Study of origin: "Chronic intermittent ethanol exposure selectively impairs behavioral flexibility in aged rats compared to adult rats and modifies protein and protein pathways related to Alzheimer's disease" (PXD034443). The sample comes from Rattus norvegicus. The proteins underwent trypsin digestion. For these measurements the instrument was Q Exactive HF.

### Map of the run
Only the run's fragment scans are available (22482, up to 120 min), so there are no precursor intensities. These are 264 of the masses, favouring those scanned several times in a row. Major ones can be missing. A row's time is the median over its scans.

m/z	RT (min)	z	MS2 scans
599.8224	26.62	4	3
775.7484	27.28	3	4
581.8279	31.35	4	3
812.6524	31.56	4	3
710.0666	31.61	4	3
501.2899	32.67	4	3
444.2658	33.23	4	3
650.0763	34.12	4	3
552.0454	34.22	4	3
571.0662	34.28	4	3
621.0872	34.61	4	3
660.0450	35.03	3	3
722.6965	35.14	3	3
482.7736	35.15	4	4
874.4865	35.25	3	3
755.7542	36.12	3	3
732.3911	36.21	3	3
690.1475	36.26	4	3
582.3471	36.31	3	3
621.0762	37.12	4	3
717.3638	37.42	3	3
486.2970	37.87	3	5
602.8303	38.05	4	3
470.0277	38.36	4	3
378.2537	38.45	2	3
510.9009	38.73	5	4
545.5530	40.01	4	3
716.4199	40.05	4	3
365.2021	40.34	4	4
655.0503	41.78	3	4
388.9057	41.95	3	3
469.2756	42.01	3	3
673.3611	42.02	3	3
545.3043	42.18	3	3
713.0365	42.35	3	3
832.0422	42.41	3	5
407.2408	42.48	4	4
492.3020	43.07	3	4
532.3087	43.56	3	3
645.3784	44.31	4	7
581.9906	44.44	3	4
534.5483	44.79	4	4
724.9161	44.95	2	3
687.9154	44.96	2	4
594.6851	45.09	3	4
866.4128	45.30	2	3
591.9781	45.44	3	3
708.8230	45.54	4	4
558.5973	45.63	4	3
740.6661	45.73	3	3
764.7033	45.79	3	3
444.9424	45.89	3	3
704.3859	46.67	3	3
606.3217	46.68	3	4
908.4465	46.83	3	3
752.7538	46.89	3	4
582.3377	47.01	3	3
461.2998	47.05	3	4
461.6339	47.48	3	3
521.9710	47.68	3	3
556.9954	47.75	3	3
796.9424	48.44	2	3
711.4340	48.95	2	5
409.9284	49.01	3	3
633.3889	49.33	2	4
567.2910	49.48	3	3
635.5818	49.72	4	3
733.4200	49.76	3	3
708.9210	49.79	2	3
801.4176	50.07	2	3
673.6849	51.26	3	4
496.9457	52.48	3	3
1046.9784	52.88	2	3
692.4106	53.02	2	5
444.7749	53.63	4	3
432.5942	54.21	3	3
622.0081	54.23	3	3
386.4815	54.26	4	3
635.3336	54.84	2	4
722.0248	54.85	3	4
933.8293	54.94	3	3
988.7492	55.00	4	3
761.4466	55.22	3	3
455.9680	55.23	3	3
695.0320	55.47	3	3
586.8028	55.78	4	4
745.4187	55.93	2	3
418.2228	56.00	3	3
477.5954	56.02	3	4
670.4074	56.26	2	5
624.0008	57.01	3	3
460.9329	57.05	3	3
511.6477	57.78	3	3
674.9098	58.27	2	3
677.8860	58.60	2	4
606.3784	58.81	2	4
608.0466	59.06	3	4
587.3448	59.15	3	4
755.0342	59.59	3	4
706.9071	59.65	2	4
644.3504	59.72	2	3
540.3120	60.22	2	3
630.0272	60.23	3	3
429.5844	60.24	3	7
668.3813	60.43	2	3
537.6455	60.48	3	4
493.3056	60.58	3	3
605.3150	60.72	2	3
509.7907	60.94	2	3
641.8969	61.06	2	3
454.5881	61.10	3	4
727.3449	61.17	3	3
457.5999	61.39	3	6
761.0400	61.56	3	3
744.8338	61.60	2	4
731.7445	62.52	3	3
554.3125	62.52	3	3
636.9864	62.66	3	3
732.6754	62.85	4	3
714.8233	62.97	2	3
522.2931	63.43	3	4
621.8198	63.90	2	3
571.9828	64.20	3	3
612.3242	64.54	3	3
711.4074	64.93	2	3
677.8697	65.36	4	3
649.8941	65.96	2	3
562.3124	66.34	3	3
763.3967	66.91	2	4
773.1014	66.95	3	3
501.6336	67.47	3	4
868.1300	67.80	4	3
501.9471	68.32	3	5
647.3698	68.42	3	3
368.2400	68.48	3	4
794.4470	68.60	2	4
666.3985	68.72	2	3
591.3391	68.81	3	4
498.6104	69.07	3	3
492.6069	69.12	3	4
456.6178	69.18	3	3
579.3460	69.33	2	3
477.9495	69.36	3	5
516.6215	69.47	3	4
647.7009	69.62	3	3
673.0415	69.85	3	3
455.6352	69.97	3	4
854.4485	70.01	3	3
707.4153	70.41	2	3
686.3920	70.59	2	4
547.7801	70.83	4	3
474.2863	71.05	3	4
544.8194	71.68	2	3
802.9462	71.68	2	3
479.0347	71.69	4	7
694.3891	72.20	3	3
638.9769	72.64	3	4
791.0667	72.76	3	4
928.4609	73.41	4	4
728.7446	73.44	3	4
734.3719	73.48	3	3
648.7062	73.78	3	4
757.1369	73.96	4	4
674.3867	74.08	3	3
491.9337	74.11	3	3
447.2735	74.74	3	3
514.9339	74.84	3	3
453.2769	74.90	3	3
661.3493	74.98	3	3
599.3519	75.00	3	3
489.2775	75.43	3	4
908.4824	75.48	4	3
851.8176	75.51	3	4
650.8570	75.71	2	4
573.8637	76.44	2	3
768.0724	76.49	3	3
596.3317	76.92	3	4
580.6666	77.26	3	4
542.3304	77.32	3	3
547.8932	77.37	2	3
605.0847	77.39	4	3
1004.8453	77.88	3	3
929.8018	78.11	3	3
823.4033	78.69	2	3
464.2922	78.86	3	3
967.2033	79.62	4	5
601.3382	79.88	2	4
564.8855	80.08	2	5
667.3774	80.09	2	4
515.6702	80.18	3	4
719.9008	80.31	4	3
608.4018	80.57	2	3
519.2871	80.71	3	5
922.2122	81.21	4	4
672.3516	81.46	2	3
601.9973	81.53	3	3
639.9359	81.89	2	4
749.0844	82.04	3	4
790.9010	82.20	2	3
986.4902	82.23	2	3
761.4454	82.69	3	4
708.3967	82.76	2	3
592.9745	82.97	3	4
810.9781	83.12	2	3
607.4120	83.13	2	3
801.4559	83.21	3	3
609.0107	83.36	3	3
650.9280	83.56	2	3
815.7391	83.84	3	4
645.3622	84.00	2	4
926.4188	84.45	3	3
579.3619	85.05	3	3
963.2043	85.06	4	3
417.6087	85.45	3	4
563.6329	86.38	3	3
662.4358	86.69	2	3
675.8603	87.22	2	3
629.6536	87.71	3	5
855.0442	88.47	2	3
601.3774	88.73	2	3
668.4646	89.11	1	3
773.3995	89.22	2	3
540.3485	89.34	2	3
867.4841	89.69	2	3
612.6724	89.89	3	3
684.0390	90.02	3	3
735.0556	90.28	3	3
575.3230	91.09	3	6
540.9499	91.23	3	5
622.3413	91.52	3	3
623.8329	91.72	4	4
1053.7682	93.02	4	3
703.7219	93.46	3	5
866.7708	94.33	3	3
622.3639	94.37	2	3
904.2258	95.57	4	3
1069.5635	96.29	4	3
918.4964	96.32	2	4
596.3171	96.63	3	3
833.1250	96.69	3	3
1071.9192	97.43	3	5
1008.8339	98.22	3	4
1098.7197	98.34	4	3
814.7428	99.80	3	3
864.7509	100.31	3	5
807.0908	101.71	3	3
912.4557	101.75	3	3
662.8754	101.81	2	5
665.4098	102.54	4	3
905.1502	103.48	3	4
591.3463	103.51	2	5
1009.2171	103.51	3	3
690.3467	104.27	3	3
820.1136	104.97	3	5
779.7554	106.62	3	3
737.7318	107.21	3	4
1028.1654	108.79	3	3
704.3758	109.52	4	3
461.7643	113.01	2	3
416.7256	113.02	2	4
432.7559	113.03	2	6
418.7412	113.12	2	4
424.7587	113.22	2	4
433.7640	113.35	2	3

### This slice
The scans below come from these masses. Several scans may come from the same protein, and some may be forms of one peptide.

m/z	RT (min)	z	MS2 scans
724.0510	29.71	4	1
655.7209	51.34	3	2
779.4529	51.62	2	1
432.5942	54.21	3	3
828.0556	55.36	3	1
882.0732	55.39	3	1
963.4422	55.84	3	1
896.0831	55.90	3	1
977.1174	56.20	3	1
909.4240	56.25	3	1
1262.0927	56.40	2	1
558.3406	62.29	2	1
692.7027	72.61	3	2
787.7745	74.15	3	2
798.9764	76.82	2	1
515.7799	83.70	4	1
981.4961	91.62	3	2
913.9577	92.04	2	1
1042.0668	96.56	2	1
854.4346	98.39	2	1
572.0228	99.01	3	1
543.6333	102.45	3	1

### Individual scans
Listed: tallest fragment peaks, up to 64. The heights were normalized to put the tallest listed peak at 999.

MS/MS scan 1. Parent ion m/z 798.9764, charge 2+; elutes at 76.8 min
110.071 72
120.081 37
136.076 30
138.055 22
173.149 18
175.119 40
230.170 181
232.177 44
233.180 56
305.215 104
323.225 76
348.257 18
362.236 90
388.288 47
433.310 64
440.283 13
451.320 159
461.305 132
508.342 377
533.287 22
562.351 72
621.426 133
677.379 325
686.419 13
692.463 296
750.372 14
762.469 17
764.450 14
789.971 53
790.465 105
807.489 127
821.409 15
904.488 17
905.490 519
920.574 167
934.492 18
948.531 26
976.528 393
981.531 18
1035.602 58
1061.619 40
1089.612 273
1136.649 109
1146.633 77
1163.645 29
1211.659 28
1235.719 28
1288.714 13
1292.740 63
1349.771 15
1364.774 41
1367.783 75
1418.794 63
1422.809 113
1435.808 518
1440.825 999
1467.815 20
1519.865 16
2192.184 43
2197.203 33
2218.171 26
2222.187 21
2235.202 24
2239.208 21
Peptide call: [+304.2071]-GVTDLDAIGK[+304.2071]
Chance of being right: 99%
Peak annotations:
305.215 → intact tag
362.236 → b1
433.310 → a2
451.320 → y1
461.305 → b2
508.342 → y2
562.351 → b3
621.426 → y3
677.379 → b4
692.463 → y4
762.469 → a5
789.971 → parent-H2O^2+
790.465 → b5
807.489 → y5
905.490 → b6
920.574 → y6
948.531 → a7
976.528 → b7
1035.602 → y7
1061.619 → a8
1089.612 → b8
1136.649 → y8
1146.633 → b9
1235.719 → y9

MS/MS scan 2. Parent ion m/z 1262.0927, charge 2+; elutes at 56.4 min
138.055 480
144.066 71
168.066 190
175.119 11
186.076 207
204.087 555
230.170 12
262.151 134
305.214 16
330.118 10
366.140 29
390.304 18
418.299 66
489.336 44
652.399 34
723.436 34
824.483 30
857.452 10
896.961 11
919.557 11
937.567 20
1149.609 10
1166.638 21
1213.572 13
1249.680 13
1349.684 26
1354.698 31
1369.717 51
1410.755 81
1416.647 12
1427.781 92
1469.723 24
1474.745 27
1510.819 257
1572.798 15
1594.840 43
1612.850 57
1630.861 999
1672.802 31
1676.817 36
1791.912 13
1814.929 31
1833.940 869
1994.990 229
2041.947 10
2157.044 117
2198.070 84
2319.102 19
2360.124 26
Peptide call: [+304.2071]-LAYATIN[+1095.3966]DSR
Chance of being right: 90%
Peak annotations:
138.055 → ox HexNAc fragment
144.066 → ox HexNAc fragment
168.066 → ox HexNAc-2H2O
175.119 → y1
186.076 → ox HexNAc-H2O
204.087 → ox HexNAc
262.151 → y2
305.214 → intact tag
366.140 → ox HexHexNAc
390.304 → a1
418.299 → b1
489.336 → b2
652.399 → b3
723.436 → b4
824.483 → b5
919.557 → b6-H2O
937.567 → b6
1149.609 → b8-NH3
1166.638 → b8
1427.781 → Y0
1630.861 → Y1
1833.940 → Y2

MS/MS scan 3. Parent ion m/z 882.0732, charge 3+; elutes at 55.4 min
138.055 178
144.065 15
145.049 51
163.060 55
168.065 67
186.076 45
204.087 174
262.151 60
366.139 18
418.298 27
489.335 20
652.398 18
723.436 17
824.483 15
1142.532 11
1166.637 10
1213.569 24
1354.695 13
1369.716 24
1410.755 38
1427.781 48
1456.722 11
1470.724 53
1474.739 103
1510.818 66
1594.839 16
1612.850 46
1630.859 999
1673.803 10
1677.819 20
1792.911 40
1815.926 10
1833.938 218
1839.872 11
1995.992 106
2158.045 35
Peptide call: [+304.2071]-LAYATIN[+1216.4229]DSR
Chance of being right: 90%
Peak annotations:
138.055 → ox HexNAc fragment
144.065 → ox HexNAc fragment
168.065 → ox HexNAc-2H2O
186.076 → ox HexNAc-H2O
204.087 → ox HexNAc
262.151 → y2
366.139 → ox HexHexNAc
418.298 → b1
489.335 → b2
652.398 → b3
723.436 → b4
824.483 → b5
1166.637 → b8
1427.781 → Y0
1630.859 → Y1
1833.938 → Y2
1995.992 → Y3
2158.045 → Y4

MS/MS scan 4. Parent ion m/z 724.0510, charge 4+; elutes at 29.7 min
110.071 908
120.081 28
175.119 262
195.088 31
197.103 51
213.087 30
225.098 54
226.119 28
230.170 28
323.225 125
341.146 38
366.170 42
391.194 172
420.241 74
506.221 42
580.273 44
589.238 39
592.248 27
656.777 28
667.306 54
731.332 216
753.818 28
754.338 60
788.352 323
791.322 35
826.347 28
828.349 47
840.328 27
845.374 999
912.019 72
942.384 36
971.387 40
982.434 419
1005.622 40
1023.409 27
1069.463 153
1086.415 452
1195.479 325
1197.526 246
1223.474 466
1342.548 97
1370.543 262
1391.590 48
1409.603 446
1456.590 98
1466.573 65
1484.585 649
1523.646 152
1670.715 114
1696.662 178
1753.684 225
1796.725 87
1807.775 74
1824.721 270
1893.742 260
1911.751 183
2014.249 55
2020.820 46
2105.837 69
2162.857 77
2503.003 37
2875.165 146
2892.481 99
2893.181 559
Peptide call: [+304.2071]-DC[+57.0215]SSC[+57.0215]GDHFNPDGASHGGPQDTDR
Chance of being right: 99%
Peak annotations:
110.071 → immonium H
120.081 → immonium F
175.119 → y1
195.088 → internal HG
197.103 → internal SH-CO
213.087 → internal PD
225.098 → internal SH
226.119 → internal PQ
341.146 → internal PQD
366.170 → y6^2+
391.194 → y3
420.241 → b1
506.221 → y4
580.273 → b2
656.777 → y13^2+
667.306 → b3
731.332 → y6
753.818 → y15-NH3^2+
754.338 → b4
788.352 → y7
791.322 → b11^2+
828.349 → y8-NH3
840.328 → b12-NH3^2+
845.374 → y8
971.387 → b6
982.434 → y9
1069.463 → y10
1086.415 → b7
1195.479 → a8
1197.526 → y12
1223.474 → b8
1342.548 → a9
1370.543 → b9
1391.590 → y14-H2O
1409.603 → y14
1456.590 → a10
1466.573 → b10-H2O
1484.585 → b10
1523.646 → y15
1670.715 → y16
1696.662 → b12
1753.684 → b13
1796.725 → a14
1807.775 → y17
1824.721 → b14
1893.742 → b15-H2O
1911.751 → b15
2105.837 → b17
2162.857 → b18
2503.003 → b21
2893.181 → parent

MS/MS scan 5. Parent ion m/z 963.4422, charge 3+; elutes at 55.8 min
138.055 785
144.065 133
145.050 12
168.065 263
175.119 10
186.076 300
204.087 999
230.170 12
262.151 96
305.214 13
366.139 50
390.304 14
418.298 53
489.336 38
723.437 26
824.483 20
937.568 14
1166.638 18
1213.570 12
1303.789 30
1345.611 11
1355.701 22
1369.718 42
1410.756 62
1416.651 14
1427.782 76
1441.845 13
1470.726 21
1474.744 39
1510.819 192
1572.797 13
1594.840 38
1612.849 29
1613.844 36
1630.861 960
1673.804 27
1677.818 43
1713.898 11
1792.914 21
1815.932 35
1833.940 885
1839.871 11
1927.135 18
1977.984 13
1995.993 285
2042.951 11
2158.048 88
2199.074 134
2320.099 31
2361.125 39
Peptide call: [+304.2071]-LAYATIN[+1460.5288]DSR
Chance of being right: 90%
Peak annotations:
138.055 → ox HexNAc fragment
144.065 → ox HexNAc fragment
168.065 → ox HexNAc-2H2O
175.119 → y1
186.076 → ox HexNAc-H2O
204.087 → ox HexNAc
262.151 → y2
305.214 → intact tag
366.139 → ox HexHexNAc
390.304 → a1
418.298 → b1
489.336 → b2
723.437 → b4
824.483 → b5
937.568 → b6
1166.638 → b8
1427.782 → Y0
1630.861 → Y1
1833.940 → Y2
1995.993 → Y3
2158.048 → Y4
2320.099 → Y5

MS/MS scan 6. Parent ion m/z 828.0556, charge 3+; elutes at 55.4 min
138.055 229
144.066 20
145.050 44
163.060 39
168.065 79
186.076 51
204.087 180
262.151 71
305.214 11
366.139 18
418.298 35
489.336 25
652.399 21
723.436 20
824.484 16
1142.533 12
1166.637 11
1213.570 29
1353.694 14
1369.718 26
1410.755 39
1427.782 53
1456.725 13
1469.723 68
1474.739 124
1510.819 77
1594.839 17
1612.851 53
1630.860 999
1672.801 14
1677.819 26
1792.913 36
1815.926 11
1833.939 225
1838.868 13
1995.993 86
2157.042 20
Peptide call: [+304.2071]-LAYATIN[+1054.3700]DSR
Chance of being right: 90%
Peak annotations:
138.055 → ox HexNAc fragment
144.066 → ox HexNAc fragment
168.065 → ox HexNAc-2H2O
186.076 → ox HexNAc-H2O
204.087 → ox HexNAc
262.151 → y2
305.214 → intact tag
366.139 → ox HexHexNAc
418.298 → b1
489.336 → b2
652.399 → b3
723.436 → b4
824.484 → b5
1166.637 → b8
1427.782 → Y0
1630.860 → Y1
1833.939 → Y2
1995.993 → Y3

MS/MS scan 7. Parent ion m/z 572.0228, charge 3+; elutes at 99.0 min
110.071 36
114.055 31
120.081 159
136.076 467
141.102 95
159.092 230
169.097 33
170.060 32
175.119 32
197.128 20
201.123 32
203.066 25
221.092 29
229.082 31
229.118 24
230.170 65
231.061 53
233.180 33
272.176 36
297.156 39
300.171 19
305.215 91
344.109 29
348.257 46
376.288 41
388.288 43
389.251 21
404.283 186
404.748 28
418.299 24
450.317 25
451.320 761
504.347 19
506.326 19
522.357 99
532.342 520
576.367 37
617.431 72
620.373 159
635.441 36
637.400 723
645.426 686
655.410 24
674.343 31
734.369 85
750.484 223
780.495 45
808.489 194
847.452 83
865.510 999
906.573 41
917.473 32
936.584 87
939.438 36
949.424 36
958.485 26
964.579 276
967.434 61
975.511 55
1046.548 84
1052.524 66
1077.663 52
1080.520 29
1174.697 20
Peptide call: [+304.2071]-VQLYGVLWK[+304.2071]
Chance of being right: 99%
Peak annotations:
136.076 → immonium Y
159.092 → immonium W
221.092 → internal YG
272.176 → internal LW-CO
300.171 → internal LW
305.215 → intact tag
376.288 → a1
404.283 → b1
451.320 → y1
504.347 → a2
532.342 → b2
617.431 → a3
620.373 → y2-NH3
637.400 → y2
645.426 → b3
750.484 → y3
780.495 → a4
808.489 → b4
865.510 → b5
906.573 → y5
936.584 → a6
964.579 → b6
1077.663 → b7

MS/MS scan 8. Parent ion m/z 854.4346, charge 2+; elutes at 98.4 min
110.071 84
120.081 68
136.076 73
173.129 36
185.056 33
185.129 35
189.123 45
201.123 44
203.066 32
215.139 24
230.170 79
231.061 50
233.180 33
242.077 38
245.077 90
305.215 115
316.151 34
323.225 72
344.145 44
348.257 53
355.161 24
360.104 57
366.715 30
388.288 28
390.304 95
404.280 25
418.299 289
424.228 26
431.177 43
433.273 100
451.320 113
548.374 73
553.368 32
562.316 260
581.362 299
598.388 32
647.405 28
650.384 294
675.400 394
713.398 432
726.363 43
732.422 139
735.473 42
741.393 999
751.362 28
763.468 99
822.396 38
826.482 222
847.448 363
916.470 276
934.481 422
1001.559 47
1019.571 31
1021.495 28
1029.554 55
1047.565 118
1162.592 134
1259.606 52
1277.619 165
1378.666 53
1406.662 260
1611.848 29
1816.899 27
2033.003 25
Peptide call: [+304.2071]-QELGDSLDDEIAV
Chance of being right: 99%
Peak annotations:
189.123 → y2
305.215 → intact tag
316.151 → internal DSL
344.145 → internal LDD
360.104 → internal DDE
431.177 → internal DSLD
433.273 → b1
562.316 → b2
647.405 → a3
675.400 → b3
732.422 → b4
847.448 → b5
916.470 → b6-H2O
934.481 → b6
1019.571 → a7
1029.554 → b7-H2O
1047.565 → b7
1162.592 → b8
1259.606 → b9-H2O
1277.619 → b9
1378.666 → a10
1406.662 → b10

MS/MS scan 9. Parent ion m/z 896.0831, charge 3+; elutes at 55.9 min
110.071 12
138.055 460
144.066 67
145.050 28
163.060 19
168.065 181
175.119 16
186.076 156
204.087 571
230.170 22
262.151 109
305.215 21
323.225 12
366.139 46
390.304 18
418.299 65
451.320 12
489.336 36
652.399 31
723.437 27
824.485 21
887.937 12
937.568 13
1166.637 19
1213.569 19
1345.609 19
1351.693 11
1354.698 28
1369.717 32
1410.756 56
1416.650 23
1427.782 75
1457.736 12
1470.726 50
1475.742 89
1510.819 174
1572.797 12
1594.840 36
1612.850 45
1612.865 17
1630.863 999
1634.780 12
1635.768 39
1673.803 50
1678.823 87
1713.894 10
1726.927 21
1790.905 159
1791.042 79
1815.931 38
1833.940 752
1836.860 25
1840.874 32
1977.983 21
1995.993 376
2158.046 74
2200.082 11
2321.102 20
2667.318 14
Peptide call: [+304.2071]-LAYATIN[+1257.4494]DSR with an M+1 precursor
Chance of being right: 90%
Peak annotations:
138.055 → ox HexNAc fragment
144.066 → ox HexNAc fragment
168.065 → ox HexNAc-2H2O
175.119 → y1
186.076 → ox HexNAc-H2O
204.087 → ox HexNAc
262.151 → y2
305.215 → intact tag
366.139 → ox HexHexNAc
390.304 → a1
418.299 → b1
489.336 → b2
652.399 → b3
723.437 → b4
824.485 → b5
937.568 → b6
1166.637 → b8
1427.782 → Y0
1630.863 → Y1
1833.940 → Y2
1995.993 → Y3
2158.046 → Y4

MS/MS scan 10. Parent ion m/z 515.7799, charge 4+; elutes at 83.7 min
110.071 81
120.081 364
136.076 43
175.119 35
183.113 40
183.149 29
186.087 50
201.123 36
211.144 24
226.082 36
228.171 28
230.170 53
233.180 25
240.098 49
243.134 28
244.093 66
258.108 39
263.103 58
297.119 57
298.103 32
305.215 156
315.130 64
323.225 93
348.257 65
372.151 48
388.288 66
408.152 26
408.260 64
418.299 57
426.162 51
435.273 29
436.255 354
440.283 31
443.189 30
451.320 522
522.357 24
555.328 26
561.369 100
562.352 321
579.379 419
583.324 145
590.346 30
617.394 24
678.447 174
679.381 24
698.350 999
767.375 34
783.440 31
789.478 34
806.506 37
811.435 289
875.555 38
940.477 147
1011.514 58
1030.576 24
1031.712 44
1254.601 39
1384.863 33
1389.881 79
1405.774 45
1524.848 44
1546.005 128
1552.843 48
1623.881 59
Peptide call: [+304.2071]-MFDLEANEQVQK[+304.2071]
Chance of being right: 99%
Peak annotations:
120.081 → immonium F
186.087 → internal AN
226.082 → internal NE-H2O
240.098 → internal EQ-H2O
243.134 → internal LE
244.093 → internal NE
258.108 → internal EQ
263.103 → internal FD
297.119 → internal EAN-H2O
305.215 → intact tag
315.130 → internal EAN
372.151 → internal NEQ
408.260 → a1
436.255 → b1
443.189 → internal ANEQ
451.320 → y1
555.328 → a2
561.369 → y2-H2O
562.352 → y2-NH3
579.379 → y2
583.324 → b2
678.447 → y3
698.350 → b3
783.440 → a4
789.478 → y4-NH3
806.506 → y4
811.435 → b4
940.477 → b5
1011.514 → b6
1254.601 → b8

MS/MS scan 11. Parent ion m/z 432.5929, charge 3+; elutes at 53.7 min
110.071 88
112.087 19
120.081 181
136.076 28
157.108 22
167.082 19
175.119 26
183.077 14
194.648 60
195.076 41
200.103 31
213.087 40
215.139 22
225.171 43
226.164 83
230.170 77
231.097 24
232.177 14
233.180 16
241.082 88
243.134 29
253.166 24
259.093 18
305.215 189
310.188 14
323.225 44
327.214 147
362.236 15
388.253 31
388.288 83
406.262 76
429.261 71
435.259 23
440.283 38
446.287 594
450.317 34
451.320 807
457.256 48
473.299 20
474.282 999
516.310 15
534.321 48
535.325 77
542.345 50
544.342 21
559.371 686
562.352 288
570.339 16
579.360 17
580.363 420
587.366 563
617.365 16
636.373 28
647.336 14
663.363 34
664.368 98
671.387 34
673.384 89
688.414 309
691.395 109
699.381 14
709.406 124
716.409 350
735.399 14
Peptide call: RLGFLEEK[+304.2071]
Chance of being right: 99%
Peak annotations:
112.087 → immonium R-NH3
120.081 → immonium F
215.139 → internal LE-CO
226.164 → y1^2+
231.097 → internal EE-CO
241.082 → internal EE-H2O
243.134 → internal LE
253.166 → b2-NH3
259.093 → internal EE
305.215 → intact tag
310.188 → b3-NH3
327.214 → b3
446.287 → a4
451.320 → y1
457.256 → b4-NH3
474.282 → b4
559.371 → a5
562.352 → y2-H2O
570.339 → y7^2+
580.363 → y2
587.366 → b5
688.414 → a6
691.395 → y3-H2O
699.381 → b6-NH3
709.406 → y3
716.409 → b6

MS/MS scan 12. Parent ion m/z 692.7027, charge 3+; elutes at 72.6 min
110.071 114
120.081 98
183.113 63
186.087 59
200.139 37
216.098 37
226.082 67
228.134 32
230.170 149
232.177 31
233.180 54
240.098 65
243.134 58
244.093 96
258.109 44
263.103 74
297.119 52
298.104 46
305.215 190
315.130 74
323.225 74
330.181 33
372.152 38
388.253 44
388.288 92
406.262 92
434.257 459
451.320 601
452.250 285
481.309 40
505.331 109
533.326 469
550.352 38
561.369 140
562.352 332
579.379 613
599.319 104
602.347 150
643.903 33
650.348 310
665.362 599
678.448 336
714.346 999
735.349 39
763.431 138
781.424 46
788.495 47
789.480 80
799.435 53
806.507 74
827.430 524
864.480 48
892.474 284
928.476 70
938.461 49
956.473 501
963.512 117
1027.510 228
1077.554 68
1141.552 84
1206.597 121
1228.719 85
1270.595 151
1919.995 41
Compared with scan 10, the neutral mass is about 16.00 Da heavier. The peaks in common include scan 10's y1, y2, y3 and y4. Moved by the same mass: scan 10's b1 to 452.250, b2 to 599.319, b3 to 714.346, b4 to 827.430, b5 to 956.473.
Peptide call: [+304.2071]-M[+15.9949]FDLEANEQVQK[+304.2071]
Chance of being right: 99%
Peak annotations:
120.081 → immonium F
186.087 → internal AN
200.139 → internal QV-CO
216.098 → internal NE-CO
226.082 → internal NE-H2O
228.134 → internal QV
240.098 → internal EQ-H2O
243.134 → internal LE
244.093 → internal NE
258.109 → internal EQ
263.103 → internal FD
297.119 → internal EAN-H2O
305.215 → intact tag
315.130 → internal EAN
372.152 → internal NEQ
451.320 → y1
452.250 → b1
561.369 → y2-H2O
562.352 → y2-NH3
579.379 → y2
599.319 → b2
650.348 → b3-CH4SO
678.448 → y3
714.346 → b3
763.431 → b4-CH4SO
788.495 → y4-H2O
789.480 → y4-NH3
799.435 → a4
806.507 → y4
827.430 → b4
892.474 → b5-CH4SO
928.476 → a5
938.461 → b5-H2O
956.473 → b5
963.512 → b6-CH4SO
1027.510 → b6
1077.554 → b7-CH4SO
1141.552 → b7
1206.597 → b8-CH4SO
1270.595 → b8

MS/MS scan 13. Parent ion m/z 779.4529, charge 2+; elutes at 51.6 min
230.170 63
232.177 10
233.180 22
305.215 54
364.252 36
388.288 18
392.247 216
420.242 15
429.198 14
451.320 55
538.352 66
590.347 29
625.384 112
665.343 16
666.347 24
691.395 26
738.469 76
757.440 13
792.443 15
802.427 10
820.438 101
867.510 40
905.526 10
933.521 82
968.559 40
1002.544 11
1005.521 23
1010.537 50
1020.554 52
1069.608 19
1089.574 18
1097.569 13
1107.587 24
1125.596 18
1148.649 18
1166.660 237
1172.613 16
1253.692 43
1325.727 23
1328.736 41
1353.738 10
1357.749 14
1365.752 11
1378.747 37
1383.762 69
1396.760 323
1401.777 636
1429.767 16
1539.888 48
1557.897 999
Peptide call: [+304.2071]-SPTTELSSK[+304.2071]
Chance of being right: 99%
Peak annotations:
305.215 → intact tag
364.252 → a1
392.247 → b1
429.198 → internal PTTE
451.320 → y1
538.352 → y2
590.347 → b3
625.384 → y3
691.395 → b4
738.469 → y4
792.443 → a5
802.427 → b5-H2O
820.438 → b5
867.510 → y5
905.526 → a6
933.521 → b6
968.559 → y6
1002.544 → b7-H2O
1020.554 → b7
1069.608 → y7
1089.574 → b8-H2O
1107.587 → b8
1148.649 → y8-H2O
1166.660 → y8
1557.897 → parent

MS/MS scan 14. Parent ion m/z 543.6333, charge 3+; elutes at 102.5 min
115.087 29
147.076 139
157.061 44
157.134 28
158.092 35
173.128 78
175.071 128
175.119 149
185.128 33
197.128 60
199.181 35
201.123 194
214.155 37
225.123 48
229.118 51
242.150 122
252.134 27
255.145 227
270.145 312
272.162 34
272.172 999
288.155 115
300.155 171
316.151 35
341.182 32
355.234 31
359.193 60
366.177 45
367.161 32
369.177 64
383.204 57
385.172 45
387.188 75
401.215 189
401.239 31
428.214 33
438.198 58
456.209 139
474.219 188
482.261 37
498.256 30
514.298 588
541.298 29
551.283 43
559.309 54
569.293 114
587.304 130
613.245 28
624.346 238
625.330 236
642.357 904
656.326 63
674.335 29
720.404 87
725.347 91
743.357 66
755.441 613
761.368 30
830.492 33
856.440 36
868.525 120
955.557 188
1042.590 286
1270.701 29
Peptide call: SSLADISSLLQIEPR
Chance of being right: 99%
Peak annotations:
147.076 → a2
157.061 → b2-H2O
157.134 → internal LA-CO
158.092 → y1-NH3
173.128 → internal SL-CO
175.071 → b2
175.119 → y1
185.128 → internal LA
201.123 → internal SL
214.155 → internal LQ-CO
229.118 → internal DI
242.150 → internal LQ
255.145 → y2-NH3
270.145 → b3-H2O
272.162 → internal SLA
272.172 → y2
288.155 → b3
300.155 → internal LAD
316.151 → internal DIS
341.182 → b4-H2O
355.234 → internal LLQ
359.193 → b4
383.204 → y3-H2O
387.188 → internal SLAD
401.215 → y3
401.239 → internal ISSL
456.209 → b5-H2O
474.219 → b5
514.298 → y4
559.309 → a6
569.293 → b6-H2O
587.304 → b6
624.346 → y5-H2O
625.330 → y5-NH3
642.357 → y5
656.326 → b7-H2O
674.335 → b7
743.357 → b8-H2O
755.441 → y6
761.368 → b8
856.440 → b9-H2O
868.525 → y7
955.557 → y8
1042.590 → y9
1270.701 → y11

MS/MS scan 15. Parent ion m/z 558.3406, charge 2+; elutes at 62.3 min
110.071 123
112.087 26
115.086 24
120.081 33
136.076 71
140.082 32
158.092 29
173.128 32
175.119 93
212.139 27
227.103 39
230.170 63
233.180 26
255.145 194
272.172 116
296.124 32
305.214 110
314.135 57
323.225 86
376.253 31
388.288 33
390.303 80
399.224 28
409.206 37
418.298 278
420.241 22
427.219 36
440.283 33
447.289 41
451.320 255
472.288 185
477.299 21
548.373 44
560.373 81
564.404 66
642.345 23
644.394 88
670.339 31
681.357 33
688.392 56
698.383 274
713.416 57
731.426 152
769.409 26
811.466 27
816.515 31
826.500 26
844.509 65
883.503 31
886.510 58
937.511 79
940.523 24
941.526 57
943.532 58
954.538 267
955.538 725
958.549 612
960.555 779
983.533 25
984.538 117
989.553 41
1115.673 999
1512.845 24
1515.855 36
Peptide call: [+304.2071]-LPESIPR
Chance of being right: 80%
Close rivals: [+304.2071]-IPESLPR, 20%
The I/L forms fit the peaks equally well.
Peak annotations, taking the likeliest candidate:
112.087 → immonium R-NH3
158.092 → y1-NH3
175.119 → y1
255.145 → y2-NH3
272.172 → y2
296.124 → internal PES-H2O
305.214 → intact tag
314.135 → internal PES
390.303 → a1
418.298 → b1
427.219 → internal PESI
472.288 → y4
644.394 → b3
681.357 → y6-NH3
698.383 → y6
713.416 → b4-H2O
731.426 → b4
816.515 → a5
826.500 → b5-H2O
844.509 → b5
1115.673 → parent

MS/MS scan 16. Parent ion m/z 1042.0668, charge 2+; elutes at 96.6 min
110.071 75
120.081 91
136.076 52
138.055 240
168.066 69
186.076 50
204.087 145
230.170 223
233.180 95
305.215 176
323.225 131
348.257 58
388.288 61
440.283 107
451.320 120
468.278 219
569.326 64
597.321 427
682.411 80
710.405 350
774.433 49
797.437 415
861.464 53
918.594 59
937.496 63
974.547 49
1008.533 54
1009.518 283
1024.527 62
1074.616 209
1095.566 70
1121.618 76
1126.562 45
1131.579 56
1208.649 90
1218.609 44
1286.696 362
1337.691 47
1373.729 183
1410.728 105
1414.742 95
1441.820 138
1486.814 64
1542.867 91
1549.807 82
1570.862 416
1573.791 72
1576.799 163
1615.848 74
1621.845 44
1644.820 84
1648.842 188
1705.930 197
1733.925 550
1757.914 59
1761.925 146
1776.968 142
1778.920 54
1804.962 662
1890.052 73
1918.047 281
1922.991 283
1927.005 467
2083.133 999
Peptide call: [+304.2071]-YEISPDK[+304.2071]EYALF
Chance of being right: 99%
Peak annotations:
120.081 → immonium F
136.076 → immonium Y
305.215 → intact tag
440.283 → a1
468.278 → b1
569.326 → a2
597.321 → b2
682.411 → a3
710.405 → b3
774.433 → internal PDK[+304.2071]E
797.437 → b4
937.496 → internal PDK[+304.2071]EY
1008.533 → internal PDK[+304.2071]EYA
1009.518 → b6
1074.616 → y6
1286.696 → y8
1373.729 → y9
1441.820 → b7
1486.814 → y10
1542.867 → a8
1570.862 → b8
1615.848 → y11
1705.930 → a9
1733.925 → b9
1776.968 → a10
1804.962 → b10
1890.052 → a11
1918.047 → b11
2083.133 → parent

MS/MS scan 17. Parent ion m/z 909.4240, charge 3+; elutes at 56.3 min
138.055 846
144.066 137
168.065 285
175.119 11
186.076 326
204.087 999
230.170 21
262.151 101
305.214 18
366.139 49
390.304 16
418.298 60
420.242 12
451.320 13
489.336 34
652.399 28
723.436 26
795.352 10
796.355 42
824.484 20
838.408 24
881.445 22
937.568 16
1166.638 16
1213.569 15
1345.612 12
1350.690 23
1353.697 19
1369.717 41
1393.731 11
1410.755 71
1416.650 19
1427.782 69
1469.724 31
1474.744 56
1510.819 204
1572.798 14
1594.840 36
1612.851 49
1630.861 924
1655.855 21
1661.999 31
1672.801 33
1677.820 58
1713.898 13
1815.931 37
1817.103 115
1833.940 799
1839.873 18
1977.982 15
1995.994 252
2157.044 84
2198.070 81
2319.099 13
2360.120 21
Peptide call: [+304.2071]-LAYATIN[+1298.4760]DSR
Chance of being right: 90%
Peak annotations:
138.055 → ox HexNAc fragment
144.066 → ox HexNAc fragment
168.065 → ox HexNAc-2H2O
175.119 → y1
186.076 → ox HexNAc-H2O
204.087 → ox HexNAc
262.151 → y2
305.214 → intact tag
366.139 → ox HexHexNAc
390.304 → a1
418.298 → b1
489.336 → b2
652.399 → b3
723.436 → b4
824.484 → b5
937.568 → b6
1166.638 → b8
1427.782 → Y0
1630.861 → Y1
1833.940 → Y2
1995.994 → Y3

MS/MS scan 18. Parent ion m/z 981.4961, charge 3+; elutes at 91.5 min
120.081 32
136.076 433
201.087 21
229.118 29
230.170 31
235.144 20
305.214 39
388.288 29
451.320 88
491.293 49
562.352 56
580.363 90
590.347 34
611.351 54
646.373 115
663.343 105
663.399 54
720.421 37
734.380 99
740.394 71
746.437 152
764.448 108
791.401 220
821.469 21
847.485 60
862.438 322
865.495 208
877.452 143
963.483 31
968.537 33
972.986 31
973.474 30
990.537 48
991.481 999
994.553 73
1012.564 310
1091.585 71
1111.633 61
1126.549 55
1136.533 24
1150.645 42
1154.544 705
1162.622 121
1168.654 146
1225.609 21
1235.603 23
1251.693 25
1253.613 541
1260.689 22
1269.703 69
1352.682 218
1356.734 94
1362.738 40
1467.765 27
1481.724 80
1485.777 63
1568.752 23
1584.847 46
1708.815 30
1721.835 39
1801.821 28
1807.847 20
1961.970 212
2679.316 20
Peptide call: no reliable match

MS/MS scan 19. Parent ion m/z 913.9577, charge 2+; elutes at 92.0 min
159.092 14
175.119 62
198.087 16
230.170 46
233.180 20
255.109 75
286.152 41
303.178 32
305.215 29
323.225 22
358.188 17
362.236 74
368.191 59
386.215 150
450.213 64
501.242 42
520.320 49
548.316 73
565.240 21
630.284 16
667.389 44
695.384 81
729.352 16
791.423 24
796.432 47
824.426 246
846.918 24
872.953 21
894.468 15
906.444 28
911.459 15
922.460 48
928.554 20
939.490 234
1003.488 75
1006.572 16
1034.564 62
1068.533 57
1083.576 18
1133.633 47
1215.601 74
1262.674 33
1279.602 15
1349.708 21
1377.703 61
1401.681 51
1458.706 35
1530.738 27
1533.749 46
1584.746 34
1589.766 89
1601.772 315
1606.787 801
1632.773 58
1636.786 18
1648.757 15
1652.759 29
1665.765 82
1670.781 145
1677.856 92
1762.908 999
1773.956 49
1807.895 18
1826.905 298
Peptide call: [+304.2071]-GWFEPLVEDM[+15.9949]QR
Chance of being right: 99%
Peak annotations:
159.092 → immonium W
175.119 → y1
286.152 → y2-NH3
303.178 → y2
305.215 → intact tag
362.236 → b1
386.215 → y3-CH4SO
450.213 → y3
501.242 → y4-CH4SO
520.320 → a2
548.316 → b2
565.240 → y4
630.284 → y5-CH4SO
667.389 → a3
695.384 → b3
729.352 → y6-CH4SO
796.432 → a4
824.426 → b4
906.444 → y7
939.490 → y8-CH4SO
1003.488 → y8
1006.572 → a6
1034.564 → b6
1068.533 → y9-CH4SO
1133.633 → b7
1215.601 → y10-CH4SO
1262.674 → b8
1279.602 → y10
1349.708 → a9
1377.703 → b9
1401.681 → y11-CH4SO
1826.905 → parent

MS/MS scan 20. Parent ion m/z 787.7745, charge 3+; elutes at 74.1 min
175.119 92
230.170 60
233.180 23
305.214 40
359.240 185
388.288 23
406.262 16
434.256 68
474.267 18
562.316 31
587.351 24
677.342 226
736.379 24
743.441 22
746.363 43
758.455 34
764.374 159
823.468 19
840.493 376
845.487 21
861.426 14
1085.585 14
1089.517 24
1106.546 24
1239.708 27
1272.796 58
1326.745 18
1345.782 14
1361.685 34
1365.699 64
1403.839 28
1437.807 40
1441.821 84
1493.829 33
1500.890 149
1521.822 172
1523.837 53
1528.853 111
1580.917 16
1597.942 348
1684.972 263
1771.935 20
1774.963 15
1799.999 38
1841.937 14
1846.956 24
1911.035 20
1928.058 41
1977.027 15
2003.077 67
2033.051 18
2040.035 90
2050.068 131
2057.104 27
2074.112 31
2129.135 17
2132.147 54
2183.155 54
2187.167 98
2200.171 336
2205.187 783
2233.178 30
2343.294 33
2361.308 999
Peptide call: [+304.2071]-EQDSPPMK[+304.2071]PGVLDAIR
Chance of being right: 99%
Peak annotations:
175.119 → y1
305.214 → intact tag
359.240 → y3
406.262 → a1
434.256 → b1
474.267 → y4
562.316 → b2
587.351 → y5
677.342 → b3
736.379 → a4
743.441 → y7
746.363 → b4-H2O
758.455 → internal PPMK[+304.2071]
764.374 → b4
823.468 → y8-NH3
840.493 → y8
861.426 → b5
1085.585 → b15-NH3^2+
1089.517 → b7
1272.796 → y9
1403.839 → y10
1493.829 → a8
1500.890 → y11
1521.822 → b8
1580.917 → y12-NH3
1597.942 → y12
1684.972 → y13
1774.963 → b11
1799.999 → y14
1911.035 → y15-NH3
1928.058 → y15
2003.077 → b13
2057.104 → b14-NH3
2074.112 → b14
2361.308 → parent

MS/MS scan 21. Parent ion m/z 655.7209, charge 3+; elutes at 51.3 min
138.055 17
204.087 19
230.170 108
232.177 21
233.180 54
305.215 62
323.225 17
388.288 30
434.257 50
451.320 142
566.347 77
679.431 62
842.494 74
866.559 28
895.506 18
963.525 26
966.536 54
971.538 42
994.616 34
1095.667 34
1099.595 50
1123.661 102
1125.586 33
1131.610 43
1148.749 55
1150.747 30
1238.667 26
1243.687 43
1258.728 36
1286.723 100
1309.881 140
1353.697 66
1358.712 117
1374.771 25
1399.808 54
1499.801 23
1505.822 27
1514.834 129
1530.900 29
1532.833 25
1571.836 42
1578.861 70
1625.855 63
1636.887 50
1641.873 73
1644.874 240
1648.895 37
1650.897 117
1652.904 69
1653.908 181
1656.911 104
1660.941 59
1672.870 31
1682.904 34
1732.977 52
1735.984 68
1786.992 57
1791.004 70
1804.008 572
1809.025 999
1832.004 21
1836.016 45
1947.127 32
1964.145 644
Peptide call: [+304.2071]-EK[+304.2071]QEYLDK[+304.2071]
Chance of being right: 99%
Peak annotations:
305.215 → intact tag
434.257 → b1
451.320 → y1
566.347 → y2
679.431 → y3
842.494 → y4
866.559 → b2
971.538 → y5
994.616 → b3
1095.667 → a4
1099.595 → y6
1123.661 → b4
1258.728 → a5
1286.723 → b5
1399.808 → b6
1514.834 → b7

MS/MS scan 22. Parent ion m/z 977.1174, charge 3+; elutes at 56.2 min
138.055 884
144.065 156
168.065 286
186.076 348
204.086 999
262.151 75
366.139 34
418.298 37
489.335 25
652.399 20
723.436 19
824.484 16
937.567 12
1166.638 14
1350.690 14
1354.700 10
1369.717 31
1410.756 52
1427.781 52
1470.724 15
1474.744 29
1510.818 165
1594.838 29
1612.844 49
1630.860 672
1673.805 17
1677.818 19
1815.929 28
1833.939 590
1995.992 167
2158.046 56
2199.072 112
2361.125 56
Peptide call: [+304.2071]-LAYATIN[+1501.5553]DSR
Chance of being right: 90%
Peak annotations:
138.055 → ox HexNAc fragment
144.065 → ox HexNAc fragment
168.065 → ox HexNAc-2H2O
186.076 → ox HexNAc-H2O
204.086 → ox HexNAc
262.151 → y2
366.139 → ox HexHexNAc
418.298 → b1
489.335 → b2
652.399 → b3
723.436 → b4
824.484 → b5
937.567 → b6
1166.638 → b8
1427.781 → Y0
1630.860 → Y1
1833.939 → Y2
1995.992 → Y3
2158.046 → Y4

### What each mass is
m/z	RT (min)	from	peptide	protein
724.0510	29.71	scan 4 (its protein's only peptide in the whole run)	[+304.2071]-DC[+57.0215]SSC[+57.0215]GDHFNPDGASHGGPQDTDR	Ccs (rests on one peptide)
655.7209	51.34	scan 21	[+304.2071]-EK[+304.2071]QEYLDK[+304.2071]	Plekhd1
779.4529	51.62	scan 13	[+304.2071]-SPTTELSSK[+304.2071]	Wipf3
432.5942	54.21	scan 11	RLGFLEEK[+304.2071]	Dpp6
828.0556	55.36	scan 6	[+304.2071]-LAYATIN[+1054.3700]DSR	Dpp6
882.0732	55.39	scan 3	[+304.2071]-LAYATIN[+1216.4229]DSR	Dpp6
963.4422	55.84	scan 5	[+304.2071]-LAYATIN[+1460.5288]DSR	Dpp6
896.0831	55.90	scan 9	[+304.2071]-LAYATIN[+1257.4494]DSR with an M+1 precursor	Dpp6
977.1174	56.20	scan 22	[+304.2071]-LAYATIN[+1501.5553]DSR	Dpp6
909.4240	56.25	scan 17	[+304.2071]-LAYATIN[+1298.4760]DSR	Dpp6
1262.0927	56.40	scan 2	[+304.2071]-LAYATIN[+1095.3966]DSR	Dpp6
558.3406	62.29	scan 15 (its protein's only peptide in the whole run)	[+304.2071]-LPESIPR (I or L uncertain)	Dtx3l (rests on one peptide)
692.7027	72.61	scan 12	[+304.2071]-M[+15.9949]FDLEANEQVQK[+304.2071]	Dpp6
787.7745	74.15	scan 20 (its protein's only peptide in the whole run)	[+304.2071]-EQDSPPMK[+304.2071]PGVLDAIR	Rtn1 (rests on one peptide)
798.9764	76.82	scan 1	[+304.2071]-GVTDLDAIGK[+304.2071]	Nos1ap
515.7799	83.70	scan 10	[+304.2071]-MFDLEANEQVQK[+304.2071]	Dpp6
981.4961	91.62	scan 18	no label	-
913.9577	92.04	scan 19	[+304.2071]-GWFEPLVEDM[+15.9949]QR	Apoe
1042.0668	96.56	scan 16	[+304.2071]-YEISPDK[+304.2071]EYALF	Dpp6
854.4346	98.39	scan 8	[+304.2071]-QELGDSLDDEIAV	Nos1ap
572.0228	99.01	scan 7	[+304.2071]-VQLYGVLWK[+304.2071]	Plekhd1
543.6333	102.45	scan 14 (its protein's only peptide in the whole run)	SSLADISSLLQIEPR	Tomm34 (rests on one peptide)

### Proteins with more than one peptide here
- Scans 1 and 8: 2 peptides of Carboxyl-terminal PDZ ligand of neuronal nitric oxide synthase protein (Nos1ap, O54960). These scans cover residues 231-240 and 491-503 of its 503 residues.
- Scans 2, 3, 5, 6, 9, 10, 11, 12, 16, 17 and 22: 4 peptides of A-type potassium channel modulatory protein DPP6 (Dpp6, P46101). These scans cover residues 186-197, 307-316, 567-578 and 673-680 of its 859 residues.
- Scans 7 and 21: 2 peptides of Pleckstrin homology domain-containing family D member 1 (Plekhd1, B1WBU8). These scans cover residues 29-37 and 162-169 of its 505 residues.